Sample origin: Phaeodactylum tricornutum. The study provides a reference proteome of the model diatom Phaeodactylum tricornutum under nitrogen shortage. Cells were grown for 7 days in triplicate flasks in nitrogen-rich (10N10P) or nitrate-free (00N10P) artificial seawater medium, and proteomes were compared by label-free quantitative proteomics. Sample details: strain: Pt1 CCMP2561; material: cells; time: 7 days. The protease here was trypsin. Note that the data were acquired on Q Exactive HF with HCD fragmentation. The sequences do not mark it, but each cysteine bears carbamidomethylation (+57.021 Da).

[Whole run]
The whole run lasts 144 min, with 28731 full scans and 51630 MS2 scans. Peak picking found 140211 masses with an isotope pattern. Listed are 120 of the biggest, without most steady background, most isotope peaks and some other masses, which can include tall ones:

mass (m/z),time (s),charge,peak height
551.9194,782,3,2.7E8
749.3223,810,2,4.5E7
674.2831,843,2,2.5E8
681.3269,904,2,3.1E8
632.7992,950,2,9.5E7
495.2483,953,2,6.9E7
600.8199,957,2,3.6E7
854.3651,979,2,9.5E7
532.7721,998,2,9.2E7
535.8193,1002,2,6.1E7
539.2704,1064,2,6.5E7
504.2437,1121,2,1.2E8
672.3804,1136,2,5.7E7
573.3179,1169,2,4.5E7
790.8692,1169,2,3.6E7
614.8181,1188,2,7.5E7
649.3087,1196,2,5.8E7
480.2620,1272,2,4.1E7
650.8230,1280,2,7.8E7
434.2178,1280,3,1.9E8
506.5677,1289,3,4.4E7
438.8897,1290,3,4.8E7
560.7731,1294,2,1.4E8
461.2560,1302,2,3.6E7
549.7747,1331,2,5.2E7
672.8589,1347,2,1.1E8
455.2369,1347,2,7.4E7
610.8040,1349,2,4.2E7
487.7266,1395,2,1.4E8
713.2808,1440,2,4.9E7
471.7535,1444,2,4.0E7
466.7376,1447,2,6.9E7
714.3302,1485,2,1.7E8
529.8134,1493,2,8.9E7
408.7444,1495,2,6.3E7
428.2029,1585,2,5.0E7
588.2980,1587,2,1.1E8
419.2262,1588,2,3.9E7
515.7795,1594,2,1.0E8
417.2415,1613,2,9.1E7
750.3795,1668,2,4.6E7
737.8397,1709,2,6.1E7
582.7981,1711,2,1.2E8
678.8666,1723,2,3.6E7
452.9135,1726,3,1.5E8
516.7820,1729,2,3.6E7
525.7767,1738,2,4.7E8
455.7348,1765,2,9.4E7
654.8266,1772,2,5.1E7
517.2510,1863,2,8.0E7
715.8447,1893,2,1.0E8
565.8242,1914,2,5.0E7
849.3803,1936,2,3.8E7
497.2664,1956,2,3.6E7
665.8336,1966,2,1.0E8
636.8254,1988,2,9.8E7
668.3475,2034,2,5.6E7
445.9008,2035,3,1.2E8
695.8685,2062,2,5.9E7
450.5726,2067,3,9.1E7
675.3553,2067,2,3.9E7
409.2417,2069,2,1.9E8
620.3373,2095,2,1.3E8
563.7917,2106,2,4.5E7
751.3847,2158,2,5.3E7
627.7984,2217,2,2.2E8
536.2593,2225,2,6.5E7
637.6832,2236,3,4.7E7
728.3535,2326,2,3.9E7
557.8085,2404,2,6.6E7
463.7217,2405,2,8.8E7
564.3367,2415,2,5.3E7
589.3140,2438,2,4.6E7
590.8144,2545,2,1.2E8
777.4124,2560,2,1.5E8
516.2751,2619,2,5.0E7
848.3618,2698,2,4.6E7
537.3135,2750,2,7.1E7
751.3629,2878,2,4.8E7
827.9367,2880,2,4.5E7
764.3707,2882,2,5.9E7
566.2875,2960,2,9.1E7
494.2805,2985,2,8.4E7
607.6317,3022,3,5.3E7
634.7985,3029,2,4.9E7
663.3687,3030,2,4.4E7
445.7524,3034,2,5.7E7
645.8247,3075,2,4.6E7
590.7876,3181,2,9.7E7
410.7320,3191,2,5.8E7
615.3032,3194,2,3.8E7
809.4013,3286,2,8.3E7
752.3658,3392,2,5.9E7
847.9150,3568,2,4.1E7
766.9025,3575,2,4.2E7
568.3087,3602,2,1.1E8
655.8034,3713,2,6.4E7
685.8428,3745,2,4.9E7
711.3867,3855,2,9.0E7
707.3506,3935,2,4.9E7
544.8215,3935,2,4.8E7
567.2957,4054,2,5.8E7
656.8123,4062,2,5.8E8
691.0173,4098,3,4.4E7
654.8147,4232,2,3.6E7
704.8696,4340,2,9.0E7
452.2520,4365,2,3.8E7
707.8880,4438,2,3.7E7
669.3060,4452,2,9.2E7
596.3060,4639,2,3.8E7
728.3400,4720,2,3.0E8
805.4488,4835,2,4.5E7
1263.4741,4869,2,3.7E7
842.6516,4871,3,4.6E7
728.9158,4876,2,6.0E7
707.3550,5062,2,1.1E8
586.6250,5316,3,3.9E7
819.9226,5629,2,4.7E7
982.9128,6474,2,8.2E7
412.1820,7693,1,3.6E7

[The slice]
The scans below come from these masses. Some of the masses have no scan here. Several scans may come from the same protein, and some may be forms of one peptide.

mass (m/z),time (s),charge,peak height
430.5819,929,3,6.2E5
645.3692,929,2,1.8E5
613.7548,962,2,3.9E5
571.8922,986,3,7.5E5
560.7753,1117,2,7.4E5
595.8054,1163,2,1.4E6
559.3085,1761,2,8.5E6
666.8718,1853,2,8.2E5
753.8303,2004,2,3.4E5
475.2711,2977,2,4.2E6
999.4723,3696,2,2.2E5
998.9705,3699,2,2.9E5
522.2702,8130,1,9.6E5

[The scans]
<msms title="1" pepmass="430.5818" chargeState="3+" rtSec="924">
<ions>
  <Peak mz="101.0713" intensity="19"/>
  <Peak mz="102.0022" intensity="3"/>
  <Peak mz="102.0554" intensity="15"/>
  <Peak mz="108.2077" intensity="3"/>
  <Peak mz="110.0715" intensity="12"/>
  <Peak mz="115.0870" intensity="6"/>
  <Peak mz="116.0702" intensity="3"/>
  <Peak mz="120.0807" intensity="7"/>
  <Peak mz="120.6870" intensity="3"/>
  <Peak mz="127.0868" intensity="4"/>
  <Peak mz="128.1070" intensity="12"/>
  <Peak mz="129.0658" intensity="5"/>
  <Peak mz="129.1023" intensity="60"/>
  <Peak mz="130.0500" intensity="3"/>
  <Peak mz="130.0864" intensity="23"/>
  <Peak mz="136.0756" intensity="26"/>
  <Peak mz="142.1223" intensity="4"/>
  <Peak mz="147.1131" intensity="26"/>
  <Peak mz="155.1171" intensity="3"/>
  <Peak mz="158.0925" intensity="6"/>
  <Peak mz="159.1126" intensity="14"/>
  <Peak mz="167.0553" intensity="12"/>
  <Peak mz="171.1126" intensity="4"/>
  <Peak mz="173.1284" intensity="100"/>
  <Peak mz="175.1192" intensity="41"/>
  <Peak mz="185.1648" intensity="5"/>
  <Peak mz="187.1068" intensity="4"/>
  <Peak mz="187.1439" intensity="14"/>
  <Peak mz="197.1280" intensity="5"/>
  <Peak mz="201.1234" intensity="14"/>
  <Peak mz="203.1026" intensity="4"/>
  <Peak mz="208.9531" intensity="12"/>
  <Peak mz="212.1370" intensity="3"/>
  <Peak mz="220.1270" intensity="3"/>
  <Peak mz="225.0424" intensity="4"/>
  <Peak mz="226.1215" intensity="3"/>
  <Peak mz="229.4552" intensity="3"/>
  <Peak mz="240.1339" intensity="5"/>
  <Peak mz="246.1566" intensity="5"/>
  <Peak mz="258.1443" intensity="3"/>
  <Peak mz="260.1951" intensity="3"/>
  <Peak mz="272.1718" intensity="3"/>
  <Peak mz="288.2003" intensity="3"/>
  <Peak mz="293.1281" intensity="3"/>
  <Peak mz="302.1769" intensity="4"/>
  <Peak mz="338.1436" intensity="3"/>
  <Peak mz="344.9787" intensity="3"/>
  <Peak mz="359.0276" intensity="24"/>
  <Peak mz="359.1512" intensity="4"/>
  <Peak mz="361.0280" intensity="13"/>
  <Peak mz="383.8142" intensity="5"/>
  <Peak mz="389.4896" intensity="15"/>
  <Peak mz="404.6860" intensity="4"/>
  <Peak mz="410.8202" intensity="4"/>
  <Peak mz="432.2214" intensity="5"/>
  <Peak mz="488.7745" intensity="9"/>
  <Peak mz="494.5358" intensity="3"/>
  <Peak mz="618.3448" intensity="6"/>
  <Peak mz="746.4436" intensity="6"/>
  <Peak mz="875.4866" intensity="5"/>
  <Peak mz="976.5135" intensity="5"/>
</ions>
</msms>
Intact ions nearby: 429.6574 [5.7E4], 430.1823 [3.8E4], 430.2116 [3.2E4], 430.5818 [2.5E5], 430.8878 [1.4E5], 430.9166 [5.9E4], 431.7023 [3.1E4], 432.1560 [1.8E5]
Fragment ions: {"y(1) +K": 147.1131, "y(2) +I": 260.1951, "y(5) +EQT": 618.3448, "y(6) +K": 746.4436, "y(7) +E": 875.4866, "y(8) +T": 976.5135, "y(8)++": 488.7745, "b(2) +TV": 201.1234, "y(1)-H2O": 129.1023, "y(1)-NH3": 130.0864, "a(2)": 173.1284, "Q immonium": 101.0713, "E immonium": 102.0554}
ID: TVITEKEQTIK
Certainty: very high
Runners-up: none found
Protein: CBS domain-containing protein (PHATRDRAFT_47178, B7G2R8)

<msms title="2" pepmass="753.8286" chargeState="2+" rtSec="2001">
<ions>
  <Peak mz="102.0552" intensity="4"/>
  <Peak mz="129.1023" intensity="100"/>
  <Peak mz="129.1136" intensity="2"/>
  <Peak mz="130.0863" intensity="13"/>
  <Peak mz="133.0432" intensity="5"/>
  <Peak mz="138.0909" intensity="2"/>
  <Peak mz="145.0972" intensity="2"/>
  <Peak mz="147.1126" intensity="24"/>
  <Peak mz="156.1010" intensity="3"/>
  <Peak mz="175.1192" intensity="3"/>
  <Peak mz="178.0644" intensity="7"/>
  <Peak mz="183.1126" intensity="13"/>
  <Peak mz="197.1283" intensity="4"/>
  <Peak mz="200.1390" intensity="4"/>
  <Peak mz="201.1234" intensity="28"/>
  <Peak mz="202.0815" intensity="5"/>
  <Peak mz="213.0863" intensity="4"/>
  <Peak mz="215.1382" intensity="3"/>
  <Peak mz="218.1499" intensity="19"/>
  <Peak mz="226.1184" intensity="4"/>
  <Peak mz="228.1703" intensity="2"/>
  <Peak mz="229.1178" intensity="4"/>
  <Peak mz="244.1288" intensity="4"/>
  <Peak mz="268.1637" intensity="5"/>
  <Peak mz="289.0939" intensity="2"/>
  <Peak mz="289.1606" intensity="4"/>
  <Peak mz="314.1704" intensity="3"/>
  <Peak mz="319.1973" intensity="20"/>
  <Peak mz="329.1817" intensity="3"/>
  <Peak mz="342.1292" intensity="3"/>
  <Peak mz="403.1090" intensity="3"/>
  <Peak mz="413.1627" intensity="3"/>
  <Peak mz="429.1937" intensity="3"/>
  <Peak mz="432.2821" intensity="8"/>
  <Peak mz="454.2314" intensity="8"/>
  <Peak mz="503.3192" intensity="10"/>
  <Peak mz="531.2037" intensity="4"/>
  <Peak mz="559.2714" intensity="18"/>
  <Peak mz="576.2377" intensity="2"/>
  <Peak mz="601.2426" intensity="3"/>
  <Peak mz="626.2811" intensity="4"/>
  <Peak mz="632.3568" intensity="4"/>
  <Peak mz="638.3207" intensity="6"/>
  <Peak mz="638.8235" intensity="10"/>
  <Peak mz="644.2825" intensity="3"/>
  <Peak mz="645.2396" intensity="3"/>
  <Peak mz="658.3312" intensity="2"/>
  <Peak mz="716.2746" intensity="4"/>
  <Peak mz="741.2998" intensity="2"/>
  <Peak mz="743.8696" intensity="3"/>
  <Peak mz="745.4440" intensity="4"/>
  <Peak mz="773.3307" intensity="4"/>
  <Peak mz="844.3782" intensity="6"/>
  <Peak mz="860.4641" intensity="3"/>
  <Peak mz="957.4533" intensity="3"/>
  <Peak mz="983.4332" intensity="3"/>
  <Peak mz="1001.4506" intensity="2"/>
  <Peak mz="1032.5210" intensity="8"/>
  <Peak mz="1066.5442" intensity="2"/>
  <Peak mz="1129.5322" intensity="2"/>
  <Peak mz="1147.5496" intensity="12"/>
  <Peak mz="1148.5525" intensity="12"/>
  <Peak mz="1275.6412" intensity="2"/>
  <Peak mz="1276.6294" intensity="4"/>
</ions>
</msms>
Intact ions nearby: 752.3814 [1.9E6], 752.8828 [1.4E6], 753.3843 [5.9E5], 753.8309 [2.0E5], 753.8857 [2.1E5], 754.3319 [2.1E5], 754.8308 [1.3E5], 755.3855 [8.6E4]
Fragment ions: {"y(1) +K": 147.1126, "y(2) +A": 218.1499, "y(5) +PDE": 559.2714, "b(2) +CQ": 289.0939, "y(1)-H2O": 129.1023, "y(1)-NH3": 130.0863, "y(2)-H2O": 200.1390, "y(2)-NH3": 201.1234, "y(3)-H2O": 329.1817, "a(1)": 133.0432, "int. PDE": 342.1292, "int. PDEA": 413.1627, "E immonium": 102.0552}
ID: CQDGTTWVPDEAK
Certainty: high
Runners-up: none found
Protein: Uncharacterized protein (Sec13, B7FQT0)

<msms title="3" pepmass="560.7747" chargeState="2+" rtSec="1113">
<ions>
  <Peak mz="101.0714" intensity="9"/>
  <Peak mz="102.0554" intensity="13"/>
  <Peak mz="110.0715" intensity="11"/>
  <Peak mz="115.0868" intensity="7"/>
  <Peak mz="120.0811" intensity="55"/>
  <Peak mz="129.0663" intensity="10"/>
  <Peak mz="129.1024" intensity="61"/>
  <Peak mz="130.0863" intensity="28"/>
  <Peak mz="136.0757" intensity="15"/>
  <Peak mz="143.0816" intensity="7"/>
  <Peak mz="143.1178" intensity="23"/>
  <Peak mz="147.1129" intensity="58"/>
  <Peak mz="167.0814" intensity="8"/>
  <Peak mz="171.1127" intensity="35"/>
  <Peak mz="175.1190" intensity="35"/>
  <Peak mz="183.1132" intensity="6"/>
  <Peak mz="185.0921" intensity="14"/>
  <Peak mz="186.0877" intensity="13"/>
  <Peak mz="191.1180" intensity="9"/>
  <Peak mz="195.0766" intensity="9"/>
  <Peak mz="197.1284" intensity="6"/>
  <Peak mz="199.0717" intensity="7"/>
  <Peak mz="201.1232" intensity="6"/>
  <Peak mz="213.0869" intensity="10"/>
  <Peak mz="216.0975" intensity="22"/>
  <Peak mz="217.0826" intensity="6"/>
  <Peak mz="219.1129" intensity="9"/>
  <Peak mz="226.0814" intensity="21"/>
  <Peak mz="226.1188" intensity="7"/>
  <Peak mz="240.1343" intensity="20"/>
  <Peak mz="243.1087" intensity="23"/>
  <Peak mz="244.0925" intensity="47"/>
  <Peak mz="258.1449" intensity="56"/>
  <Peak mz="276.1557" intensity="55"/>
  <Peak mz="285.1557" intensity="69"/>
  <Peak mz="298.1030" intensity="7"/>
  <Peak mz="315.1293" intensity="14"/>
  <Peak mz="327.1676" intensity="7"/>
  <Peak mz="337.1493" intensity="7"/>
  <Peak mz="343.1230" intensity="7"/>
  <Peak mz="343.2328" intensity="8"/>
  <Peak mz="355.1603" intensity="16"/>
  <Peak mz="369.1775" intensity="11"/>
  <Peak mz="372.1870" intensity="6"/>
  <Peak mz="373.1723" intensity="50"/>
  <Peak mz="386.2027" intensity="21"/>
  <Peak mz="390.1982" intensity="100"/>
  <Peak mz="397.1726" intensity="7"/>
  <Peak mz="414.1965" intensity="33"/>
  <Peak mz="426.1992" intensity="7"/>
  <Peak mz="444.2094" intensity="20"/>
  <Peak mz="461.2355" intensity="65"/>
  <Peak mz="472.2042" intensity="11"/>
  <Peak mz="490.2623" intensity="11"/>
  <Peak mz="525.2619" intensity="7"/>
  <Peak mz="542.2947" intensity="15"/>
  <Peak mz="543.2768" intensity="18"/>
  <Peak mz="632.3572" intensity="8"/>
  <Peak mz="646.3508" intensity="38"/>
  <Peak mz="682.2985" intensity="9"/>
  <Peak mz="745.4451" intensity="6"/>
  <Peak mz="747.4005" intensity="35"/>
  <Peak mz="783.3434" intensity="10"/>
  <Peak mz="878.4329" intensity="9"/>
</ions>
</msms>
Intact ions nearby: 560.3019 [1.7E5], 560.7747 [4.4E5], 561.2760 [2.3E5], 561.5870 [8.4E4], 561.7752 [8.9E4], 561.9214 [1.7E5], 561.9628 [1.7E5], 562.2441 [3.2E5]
Fragment ions: {"y(1) +R": 175.1190, "y(4) +VSE": 490.2623, "y(6) +GV": 646.3508, "y(7) +T": 747.4005, "y(8) +M": 878.4329, "y(10)++ +GN": 525.2619, "b(2) +AG": 129.0663, "b(3) +N": 243.1087, "b(3)-NH3": 226.0814, "a(2)": 101.0714, "E immonium": 102.0554}
ID: AGNMTGVVSER
Certainty: high
Runners-up: none found
Protein: CBS domain-containing protein (PHATRDRAFT_47178, B7G2R8)

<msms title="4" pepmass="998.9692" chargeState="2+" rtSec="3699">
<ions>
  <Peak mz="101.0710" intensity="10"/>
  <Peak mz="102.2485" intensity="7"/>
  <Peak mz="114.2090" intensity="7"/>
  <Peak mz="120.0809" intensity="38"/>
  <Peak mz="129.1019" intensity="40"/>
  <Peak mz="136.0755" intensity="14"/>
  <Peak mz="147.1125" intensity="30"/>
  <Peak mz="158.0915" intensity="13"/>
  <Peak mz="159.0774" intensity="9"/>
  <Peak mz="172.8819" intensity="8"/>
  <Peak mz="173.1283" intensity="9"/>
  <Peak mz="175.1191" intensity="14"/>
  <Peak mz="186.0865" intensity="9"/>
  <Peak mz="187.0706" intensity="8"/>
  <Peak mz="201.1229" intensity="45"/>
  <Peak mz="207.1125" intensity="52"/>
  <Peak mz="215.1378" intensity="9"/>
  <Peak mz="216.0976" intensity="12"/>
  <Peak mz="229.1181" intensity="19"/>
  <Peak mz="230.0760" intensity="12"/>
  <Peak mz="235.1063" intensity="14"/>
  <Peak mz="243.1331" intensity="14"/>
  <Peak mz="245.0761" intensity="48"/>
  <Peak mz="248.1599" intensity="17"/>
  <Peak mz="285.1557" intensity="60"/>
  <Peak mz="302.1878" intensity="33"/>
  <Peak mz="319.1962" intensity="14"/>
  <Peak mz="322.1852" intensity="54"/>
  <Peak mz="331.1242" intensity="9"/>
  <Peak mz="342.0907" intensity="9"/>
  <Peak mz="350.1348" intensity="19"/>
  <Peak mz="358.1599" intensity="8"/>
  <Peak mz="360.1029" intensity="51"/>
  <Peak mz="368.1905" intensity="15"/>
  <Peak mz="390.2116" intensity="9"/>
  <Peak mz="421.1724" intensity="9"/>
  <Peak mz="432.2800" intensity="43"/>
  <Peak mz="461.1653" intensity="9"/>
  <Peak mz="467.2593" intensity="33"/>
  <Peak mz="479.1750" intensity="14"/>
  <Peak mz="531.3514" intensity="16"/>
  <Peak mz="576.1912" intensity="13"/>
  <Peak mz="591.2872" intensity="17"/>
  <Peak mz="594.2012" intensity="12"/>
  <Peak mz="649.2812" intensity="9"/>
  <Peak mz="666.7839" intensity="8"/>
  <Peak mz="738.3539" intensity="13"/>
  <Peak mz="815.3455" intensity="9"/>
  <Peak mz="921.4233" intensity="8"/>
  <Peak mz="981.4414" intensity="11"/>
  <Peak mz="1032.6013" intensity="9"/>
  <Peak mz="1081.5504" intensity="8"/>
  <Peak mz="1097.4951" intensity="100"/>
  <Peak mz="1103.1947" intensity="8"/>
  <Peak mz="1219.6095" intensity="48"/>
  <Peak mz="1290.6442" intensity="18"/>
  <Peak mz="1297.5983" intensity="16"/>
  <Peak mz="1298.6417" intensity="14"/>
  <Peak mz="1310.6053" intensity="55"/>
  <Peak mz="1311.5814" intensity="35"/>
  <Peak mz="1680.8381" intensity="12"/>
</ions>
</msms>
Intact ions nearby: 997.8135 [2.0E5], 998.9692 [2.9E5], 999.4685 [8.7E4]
Fragment ions: {"y(1) +K": 147.1125, "y(2) +T": 248.1599, "y(3) +A": 319.1962, "y(4) +L": 432.2800, "y(5) +V": 531.3514, "y(12)": 1219.6095, "y(13) +A": 1290.6442, "b(2) +SF": 235.1063, "b(3) +D": 350.1348, "b(4) +E": 479.1750, "b(5) +D": 594.2012, "y(1)-H2O": 129.1019, "b(4)-H2O": 461.1653, "b(5)-H2O": 576.1912, "a(2)": 207.1125, "int. DED-H2O": 342.0907, "int. EDL": 358.1599, "int. DED": 360.1029, "Q immonium": 101.0710, "F immonium": 120.0809}
ID: SFDEDLAGQEDASTVLATK
Certainty: very high
Runners-up: none found
Protein: Uncharacterized protein (PHATRDRAFT_44662, B7FUU8)

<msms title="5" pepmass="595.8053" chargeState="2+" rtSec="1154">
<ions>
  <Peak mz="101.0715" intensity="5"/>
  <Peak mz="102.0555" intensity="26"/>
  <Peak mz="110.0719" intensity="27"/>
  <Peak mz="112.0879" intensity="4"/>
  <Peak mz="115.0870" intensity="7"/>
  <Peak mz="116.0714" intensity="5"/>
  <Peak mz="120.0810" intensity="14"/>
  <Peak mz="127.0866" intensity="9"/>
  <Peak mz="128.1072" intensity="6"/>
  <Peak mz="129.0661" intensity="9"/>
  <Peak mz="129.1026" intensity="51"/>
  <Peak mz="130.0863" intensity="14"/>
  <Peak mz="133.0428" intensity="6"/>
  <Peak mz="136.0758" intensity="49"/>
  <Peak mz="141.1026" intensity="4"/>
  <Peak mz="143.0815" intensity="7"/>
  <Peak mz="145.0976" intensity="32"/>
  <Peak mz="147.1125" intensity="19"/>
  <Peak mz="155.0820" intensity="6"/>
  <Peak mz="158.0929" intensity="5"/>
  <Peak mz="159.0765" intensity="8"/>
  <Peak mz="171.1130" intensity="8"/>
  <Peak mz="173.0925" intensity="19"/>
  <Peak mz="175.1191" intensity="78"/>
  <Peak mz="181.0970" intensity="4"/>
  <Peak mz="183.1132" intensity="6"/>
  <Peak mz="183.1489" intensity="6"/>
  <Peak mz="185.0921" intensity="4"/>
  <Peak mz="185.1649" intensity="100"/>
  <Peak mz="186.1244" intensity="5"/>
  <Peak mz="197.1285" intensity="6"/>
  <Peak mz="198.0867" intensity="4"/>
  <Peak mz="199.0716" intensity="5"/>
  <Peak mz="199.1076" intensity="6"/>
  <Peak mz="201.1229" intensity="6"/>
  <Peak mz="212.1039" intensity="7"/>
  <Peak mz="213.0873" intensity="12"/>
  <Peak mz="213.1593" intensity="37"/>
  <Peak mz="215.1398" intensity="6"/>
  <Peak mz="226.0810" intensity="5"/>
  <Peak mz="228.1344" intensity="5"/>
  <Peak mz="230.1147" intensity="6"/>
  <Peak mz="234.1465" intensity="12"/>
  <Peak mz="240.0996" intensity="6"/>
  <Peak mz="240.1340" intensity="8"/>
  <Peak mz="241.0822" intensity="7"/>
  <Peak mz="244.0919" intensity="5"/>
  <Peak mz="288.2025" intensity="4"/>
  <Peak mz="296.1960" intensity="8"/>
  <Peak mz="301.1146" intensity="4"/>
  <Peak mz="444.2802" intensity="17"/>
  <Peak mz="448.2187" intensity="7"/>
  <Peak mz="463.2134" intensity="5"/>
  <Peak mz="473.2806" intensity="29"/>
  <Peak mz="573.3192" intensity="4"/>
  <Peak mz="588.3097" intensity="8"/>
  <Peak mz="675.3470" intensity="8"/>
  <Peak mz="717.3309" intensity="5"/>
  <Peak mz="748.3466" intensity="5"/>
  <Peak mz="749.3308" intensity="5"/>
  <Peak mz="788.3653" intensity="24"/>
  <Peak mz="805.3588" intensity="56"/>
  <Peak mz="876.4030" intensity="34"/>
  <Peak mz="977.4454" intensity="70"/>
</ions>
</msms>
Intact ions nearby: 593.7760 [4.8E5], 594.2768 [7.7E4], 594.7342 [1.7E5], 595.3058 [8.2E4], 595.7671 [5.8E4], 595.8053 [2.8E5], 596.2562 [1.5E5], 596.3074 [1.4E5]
Fragment ions: {"y(1) +R": 175.1191, "y(2) +I": 288.2025, "y(4) +NA": 473.2806, "y(5) +D": 588.3097, "y(6) +C": 748.3466, "y(7) +G": 805.3588, "y(8) +A": 876.4030, "y(9) +T": 977.4454, "b(2) +LV": 213.1593, "b(7)": 717.3309, "y(1)-NH3": 158.0929, "b(3)-H2O": 296.1960, "a(2)": 185.1649, "int. AG-CO": 101.0715, "int. AG": 129.0661, "int. TA-CO": 145.0976, "int. TA-H2O": 155.0820, "int. TA": 173.0925, "int. VT-H2O": 183.1132, "int. VT": 201.1229, "int. TAG-H2O": 212.1039, "int. TAG": 230.1147, "int. DNA": 301.1146, "R-NH3 immonium": 112.0879, "C(cam) immonium": 133.0428}
ID: LVTAGCDNAIR with an M+1 precursor
Certainty: very high
Runners-up: none found
Protein: Uncharacterized protein (Sec13, B7FQT0)

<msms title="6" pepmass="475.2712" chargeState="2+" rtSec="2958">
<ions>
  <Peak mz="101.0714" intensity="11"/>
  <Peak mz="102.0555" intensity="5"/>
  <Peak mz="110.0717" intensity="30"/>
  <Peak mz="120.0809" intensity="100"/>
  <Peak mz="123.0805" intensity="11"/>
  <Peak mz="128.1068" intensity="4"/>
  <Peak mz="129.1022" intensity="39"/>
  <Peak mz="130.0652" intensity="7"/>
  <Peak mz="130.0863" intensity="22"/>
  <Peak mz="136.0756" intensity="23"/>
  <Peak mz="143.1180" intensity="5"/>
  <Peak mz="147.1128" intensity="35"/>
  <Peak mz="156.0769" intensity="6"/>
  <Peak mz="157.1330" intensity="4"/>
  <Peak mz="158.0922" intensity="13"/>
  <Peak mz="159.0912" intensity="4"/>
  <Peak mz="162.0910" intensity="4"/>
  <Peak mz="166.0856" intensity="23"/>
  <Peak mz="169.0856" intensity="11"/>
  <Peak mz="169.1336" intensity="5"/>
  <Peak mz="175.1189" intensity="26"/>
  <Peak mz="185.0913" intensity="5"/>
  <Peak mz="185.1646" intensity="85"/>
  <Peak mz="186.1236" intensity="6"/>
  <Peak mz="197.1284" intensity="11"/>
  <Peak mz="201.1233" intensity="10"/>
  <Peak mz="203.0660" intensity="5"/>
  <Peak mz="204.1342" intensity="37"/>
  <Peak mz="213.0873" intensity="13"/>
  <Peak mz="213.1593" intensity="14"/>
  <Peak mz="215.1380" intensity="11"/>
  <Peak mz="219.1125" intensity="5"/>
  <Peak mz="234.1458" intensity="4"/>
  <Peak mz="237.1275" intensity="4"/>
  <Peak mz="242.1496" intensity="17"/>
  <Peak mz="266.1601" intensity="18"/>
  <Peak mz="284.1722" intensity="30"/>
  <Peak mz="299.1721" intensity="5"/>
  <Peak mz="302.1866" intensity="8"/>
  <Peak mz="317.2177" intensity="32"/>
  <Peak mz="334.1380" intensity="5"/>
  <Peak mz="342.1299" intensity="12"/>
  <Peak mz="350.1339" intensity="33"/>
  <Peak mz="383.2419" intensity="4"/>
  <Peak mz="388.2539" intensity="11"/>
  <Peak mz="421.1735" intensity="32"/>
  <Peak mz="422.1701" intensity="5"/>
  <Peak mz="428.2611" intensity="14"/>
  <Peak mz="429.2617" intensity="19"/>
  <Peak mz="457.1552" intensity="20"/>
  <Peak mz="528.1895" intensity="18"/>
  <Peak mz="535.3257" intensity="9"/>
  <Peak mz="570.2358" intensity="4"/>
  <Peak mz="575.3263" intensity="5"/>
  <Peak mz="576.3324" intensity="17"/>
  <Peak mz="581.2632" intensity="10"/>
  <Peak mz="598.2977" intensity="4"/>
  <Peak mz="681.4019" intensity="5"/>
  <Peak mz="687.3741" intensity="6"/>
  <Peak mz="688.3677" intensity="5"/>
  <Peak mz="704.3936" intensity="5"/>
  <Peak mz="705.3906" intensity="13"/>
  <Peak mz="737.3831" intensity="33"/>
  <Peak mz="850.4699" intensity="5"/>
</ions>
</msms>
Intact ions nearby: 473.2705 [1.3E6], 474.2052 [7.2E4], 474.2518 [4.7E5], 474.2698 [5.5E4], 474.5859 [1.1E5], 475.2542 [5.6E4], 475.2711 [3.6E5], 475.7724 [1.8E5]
Fragment ions: {"y(1) +K": 147.1128, "y(2) +G": 204.1342, "y(3) +L": 317.2177, "y(4) +A": 388.2539, "y(5) +F": 535.3257, "y(7) +SD": 737.3831, "y(8) +L": 850.4699, "b(2) +VL": 213.1593, "y(1)-H2O": 129.1022, "y(1)-NH3": 130.0863, "y(2)-H2O": 186.1236, "a(2)": 185.1646, "int. ALG": 242.1496, "int. DFA": 334.1380, "int. SDF": 350.1339, "int. SDFA": 421.1735, "F immonium": 120.0809}
ID: VLSDFALGK
Certainty: very high
Runners-up: none found
Protein: CBS domain-containing protein (PHATRDRAFT_47178, B7G2R8)

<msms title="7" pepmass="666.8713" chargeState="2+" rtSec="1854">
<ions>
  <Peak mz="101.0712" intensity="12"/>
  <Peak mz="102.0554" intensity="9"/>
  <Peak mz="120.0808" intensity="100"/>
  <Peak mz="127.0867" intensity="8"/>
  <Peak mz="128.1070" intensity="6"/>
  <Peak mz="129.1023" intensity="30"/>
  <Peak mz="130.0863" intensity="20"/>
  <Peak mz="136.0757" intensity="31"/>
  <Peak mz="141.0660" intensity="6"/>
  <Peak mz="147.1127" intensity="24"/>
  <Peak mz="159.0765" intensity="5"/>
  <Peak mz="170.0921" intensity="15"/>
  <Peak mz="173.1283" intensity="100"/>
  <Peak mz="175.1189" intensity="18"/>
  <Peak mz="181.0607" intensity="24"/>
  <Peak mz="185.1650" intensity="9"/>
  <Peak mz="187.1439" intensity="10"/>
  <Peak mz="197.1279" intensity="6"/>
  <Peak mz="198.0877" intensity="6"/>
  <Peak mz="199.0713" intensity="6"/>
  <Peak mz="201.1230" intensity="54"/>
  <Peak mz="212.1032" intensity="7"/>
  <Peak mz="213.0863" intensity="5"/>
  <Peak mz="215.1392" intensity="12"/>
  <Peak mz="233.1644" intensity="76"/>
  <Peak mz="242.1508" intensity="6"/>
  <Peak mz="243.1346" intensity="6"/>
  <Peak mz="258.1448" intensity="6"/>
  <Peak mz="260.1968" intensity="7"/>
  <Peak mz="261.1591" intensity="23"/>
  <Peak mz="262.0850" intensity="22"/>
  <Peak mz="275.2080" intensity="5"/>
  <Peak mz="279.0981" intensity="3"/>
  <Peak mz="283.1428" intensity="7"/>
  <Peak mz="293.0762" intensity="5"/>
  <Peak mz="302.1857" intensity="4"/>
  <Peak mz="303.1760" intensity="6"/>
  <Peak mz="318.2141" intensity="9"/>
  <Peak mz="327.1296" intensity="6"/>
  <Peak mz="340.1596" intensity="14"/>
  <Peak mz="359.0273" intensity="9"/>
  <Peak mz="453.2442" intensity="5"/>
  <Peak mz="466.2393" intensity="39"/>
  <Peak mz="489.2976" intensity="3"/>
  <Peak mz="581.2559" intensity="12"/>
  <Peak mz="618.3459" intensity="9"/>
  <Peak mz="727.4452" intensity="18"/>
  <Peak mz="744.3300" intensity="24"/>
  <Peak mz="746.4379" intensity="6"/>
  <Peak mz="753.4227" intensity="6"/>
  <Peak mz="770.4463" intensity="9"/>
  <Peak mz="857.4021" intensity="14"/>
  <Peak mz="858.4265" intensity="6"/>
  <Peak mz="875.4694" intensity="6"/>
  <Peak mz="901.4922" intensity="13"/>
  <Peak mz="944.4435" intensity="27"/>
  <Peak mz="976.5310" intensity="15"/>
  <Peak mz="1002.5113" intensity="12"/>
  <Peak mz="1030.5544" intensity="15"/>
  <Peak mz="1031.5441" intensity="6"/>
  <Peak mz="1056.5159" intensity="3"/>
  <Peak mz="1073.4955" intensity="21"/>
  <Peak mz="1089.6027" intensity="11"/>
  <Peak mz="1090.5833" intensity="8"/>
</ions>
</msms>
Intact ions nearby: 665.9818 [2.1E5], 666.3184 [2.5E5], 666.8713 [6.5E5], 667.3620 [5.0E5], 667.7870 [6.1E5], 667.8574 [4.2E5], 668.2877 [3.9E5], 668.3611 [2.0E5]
Fragment ions: -
ID: unknown

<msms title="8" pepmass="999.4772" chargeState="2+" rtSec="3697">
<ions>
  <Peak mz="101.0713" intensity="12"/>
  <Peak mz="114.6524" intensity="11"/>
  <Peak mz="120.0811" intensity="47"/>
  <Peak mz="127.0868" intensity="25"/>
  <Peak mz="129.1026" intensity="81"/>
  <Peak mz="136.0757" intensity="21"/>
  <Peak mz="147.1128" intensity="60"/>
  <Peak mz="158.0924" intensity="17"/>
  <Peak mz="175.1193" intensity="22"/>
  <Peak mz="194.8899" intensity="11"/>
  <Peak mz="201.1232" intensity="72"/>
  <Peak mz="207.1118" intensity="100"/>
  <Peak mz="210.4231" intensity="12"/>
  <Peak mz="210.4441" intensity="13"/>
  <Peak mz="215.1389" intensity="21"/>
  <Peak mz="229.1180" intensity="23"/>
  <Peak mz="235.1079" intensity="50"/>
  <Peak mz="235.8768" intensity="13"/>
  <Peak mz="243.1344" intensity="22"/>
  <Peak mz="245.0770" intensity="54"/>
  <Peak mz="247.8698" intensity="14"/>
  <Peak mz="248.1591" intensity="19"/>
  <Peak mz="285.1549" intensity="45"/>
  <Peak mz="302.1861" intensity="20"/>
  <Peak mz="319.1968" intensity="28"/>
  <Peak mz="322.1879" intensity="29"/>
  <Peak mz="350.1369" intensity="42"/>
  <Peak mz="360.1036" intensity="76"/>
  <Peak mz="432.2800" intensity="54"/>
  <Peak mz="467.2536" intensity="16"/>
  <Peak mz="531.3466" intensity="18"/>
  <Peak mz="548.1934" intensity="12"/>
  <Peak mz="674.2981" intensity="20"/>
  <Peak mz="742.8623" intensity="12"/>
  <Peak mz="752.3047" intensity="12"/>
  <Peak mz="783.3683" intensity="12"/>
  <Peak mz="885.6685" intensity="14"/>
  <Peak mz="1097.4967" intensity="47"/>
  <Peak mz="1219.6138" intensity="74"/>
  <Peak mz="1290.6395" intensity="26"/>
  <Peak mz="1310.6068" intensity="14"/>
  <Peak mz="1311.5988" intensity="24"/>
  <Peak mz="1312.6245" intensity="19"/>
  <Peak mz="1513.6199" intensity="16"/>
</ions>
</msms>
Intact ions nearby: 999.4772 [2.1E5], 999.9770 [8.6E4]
Fragment ions: {"y(1) +K": 147.1128, "y(2) +T": 248.1591, "y(3) +A": 319.1968, "y(4) +L": 432.2800, "y(5) +V": 531.3466, "y(12)": 1219.6138, "y(13) +A": 1290.6395, "b(2) +SF": 235.1079, "b(3) +D": 350.1369, "y(1)-H2O": 129.1026, "a(2)": 207.1118, "int. DED": 360.1036, "Q immonium": 101.0713, "F immonium": 120.0811}
ID: SFDEDLAGQEDASTVLATK with an M+1 precursor
Certainty: very high
Runners-up: none found
Protein: Uncharacterized protein (PHATRDRAFT_44662, B7FUU8)

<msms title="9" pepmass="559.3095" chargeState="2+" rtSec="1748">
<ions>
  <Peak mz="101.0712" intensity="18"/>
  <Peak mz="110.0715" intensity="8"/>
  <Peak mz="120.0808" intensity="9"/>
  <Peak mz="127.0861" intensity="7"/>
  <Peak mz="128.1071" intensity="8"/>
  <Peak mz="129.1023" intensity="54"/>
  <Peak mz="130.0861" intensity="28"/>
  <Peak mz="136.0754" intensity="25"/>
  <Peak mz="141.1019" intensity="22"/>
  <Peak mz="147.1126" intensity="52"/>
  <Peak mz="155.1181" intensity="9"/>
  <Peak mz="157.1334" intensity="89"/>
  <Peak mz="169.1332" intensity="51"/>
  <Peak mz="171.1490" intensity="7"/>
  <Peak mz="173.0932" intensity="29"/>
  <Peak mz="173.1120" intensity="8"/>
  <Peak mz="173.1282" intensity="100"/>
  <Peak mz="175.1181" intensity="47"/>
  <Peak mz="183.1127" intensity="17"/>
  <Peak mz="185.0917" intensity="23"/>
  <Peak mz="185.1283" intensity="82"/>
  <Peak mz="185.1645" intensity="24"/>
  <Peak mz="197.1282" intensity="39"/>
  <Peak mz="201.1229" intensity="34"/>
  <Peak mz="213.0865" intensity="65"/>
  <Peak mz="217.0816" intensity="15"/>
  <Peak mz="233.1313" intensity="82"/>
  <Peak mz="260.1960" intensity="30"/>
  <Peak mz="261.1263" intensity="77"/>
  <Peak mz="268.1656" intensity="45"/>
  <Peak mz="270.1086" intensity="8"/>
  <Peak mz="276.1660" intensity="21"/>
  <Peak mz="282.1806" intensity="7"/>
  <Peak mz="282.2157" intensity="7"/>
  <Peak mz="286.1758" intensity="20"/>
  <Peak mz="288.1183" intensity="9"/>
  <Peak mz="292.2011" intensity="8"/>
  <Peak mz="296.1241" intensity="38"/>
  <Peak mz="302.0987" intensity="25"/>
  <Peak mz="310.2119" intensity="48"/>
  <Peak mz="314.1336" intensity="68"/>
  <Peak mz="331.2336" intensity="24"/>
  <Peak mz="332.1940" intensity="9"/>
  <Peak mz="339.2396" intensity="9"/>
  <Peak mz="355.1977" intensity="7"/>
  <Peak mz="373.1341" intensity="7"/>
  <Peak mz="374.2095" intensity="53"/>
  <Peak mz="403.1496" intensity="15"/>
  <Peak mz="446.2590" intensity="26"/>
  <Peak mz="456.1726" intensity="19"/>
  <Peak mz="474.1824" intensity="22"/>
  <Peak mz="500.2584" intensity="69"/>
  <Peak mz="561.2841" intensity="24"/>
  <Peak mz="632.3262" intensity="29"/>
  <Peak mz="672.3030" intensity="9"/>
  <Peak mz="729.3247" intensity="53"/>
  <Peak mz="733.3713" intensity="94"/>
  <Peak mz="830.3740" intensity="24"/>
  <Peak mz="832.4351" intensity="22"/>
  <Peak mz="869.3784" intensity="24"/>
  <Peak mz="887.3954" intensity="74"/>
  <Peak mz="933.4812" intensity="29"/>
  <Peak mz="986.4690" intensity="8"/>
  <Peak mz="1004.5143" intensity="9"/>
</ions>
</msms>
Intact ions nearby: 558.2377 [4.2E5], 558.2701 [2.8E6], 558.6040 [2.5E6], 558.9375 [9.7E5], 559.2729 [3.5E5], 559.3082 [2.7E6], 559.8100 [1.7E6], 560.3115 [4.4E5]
Fragment ions: {"y(1) +K": 147.1126, "y(2) +L": 260.1960, "y(3) +A": 331.2336, "y(4) +D": 446.2590, "y(5) +D": 561.2841, "y(6) +A": 632.3262, "y(7) +T": 733.3713, "y(8) +V": 832.4351, "y(9) +T": 933.4812, "y(10) +A": 1004.5143, "b(2) +IA": 185.1283, "b(3) +T": 286.1758, "y(1)-H2O": 129.1023, "y(1)-NH3": 130.0861, "b(3)-H2O": 268.1656, "a(2)": 157.1334, "int. TAD-H2O": 270.1086, "int. TAD": 288.1183, "int. ADD": 302.0987, "int. ADDA": 373.1341}
ID: IATVTADDALK
Certainty: very high
Runners-up: none found
Protein: CBS domain-containing protein (PHATRDRAFT_47178, B7G2R8)

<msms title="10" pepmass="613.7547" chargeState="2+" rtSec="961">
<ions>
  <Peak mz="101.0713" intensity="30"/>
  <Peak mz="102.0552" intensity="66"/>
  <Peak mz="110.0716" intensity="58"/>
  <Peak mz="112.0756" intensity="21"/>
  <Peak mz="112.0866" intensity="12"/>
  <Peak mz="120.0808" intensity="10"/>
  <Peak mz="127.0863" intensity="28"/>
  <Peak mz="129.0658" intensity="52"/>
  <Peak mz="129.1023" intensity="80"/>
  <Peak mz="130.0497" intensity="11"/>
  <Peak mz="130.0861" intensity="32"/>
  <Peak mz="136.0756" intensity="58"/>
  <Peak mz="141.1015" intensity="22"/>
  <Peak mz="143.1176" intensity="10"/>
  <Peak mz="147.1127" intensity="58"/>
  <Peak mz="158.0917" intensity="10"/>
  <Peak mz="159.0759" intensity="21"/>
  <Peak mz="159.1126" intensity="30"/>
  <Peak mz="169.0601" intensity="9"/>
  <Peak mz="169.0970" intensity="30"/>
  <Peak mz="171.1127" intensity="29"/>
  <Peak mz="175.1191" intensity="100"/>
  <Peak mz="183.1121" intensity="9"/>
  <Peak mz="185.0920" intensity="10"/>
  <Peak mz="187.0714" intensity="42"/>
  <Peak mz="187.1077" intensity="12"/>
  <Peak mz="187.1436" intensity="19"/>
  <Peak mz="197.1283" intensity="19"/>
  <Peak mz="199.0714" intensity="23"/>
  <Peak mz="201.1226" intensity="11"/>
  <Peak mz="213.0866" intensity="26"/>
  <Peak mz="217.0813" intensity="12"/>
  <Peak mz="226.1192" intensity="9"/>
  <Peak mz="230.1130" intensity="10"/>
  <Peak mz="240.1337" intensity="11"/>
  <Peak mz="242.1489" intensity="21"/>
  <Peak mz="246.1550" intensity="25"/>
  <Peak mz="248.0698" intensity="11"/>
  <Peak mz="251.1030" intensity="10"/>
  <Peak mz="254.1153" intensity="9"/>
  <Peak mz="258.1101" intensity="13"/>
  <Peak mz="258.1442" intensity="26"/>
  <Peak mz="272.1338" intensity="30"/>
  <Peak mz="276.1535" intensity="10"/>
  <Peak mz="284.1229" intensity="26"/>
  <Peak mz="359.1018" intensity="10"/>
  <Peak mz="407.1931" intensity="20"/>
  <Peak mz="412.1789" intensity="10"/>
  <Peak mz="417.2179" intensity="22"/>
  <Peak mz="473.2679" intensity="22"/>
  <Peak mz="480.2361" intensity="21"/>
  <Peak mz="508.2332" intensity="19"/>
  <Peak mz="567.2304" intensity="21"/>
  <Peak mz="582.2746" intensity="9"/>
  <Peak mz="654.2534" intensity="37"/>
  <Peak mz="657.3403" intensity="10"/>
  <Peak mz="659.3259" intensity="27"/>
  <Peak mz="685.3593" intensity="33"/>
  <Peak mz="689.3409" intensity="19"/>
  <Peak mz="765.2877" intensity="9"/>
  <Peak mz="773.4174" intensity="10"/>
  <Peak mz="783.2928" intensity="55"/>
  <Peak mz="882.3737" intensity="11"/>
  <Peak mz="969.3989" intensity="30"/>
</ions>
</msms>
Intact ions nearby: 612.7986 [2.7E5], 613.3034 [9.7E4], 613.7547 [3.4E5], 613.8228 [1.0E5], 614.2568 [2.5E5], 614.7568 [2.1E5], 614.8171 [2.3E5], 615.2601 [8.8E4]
Fragment ions: {"y(1) +K": 147.1127, "y(2) +E": 276.1535, "y(3) +M": 407.1931, "y(4) +C": 567.2304, "y(5) +S": 654.2534, "y(6) +E": 783.2928, "y(7) +V": 882.3737, "y(8) +S": 969.3989, "b(2) +AG": 129.0658, "b(3) +E": 258.1101, "y(1)-H2O": 129.1023, "y(1)-NH3": 130.0861, "y(2)-H2O": 258.1442, "y(6)-H2O": 765.2877, "a(2)": 101.0713, "a(3)": 230.1130, "E immonium": 102.0552}
ID: AGESVESCMEK
Certainty: very high
Runners-up: none found
Protein: CBS domain-containing protein (PHATRDRAFT_47178, B7G2R8)

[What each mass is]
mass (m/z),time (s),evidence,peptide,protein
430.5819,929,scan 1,TVITEKEQTIK,CBS domain-containing protein (B7G2R8)
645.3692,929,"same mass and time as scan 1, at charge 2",TVITEKEQTIK,CBS domain-containing protein (B7G2R8)
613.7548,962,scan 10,AGESVESCMEK,CBS domain-containing protein (B7G2R8)
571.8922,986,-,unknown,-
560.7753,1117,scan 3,AGNMTGVVSER,CBS domain-containing protein (B7G2R8)
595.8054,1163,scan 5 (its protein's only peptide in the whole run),LVTAGCDNAIR with an M+1 precursor,Sec13 (rests on one peptide)
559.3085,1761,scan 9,IATVTADDALK,CBS domain-containing protein (B7G2R8)
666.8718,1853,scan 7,unknown,-
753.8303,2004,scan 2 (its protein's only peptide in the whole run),CQDGTTWVPDEAK,Sec13 (rests on one peptide)
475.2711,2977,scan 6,VLSDFALGK,CBS domain-containing protein (B7G2R8)
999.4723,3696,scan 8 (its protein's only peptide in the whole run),SFDEDLAGQEDASTVLATK with an M+1 precursor,Uncharacterized protein (B7FUU8) (rests on one peptide)
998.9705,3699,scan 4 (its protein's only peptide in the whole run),SFDEDLAGQEDASTVLATK,Uncharacterized protein (B7FUU8) (rests on one peptide)
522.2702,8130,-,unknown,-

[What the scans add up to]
- Scans 1, 3, 6, 9 and 10: 5 peptides of CBS domain-containing protein (PHATRDRAFT_47178, B7G2R8). These scans cover residues 25-35, 73-83, 116-126 and 156-175 of its 182 residues.
- Scans 2 and 5: 2 peptides of Uncharacterized protein (Sec13, B7FQT0). These scans cover residues 197-207 and 211-223 of its 330 residues.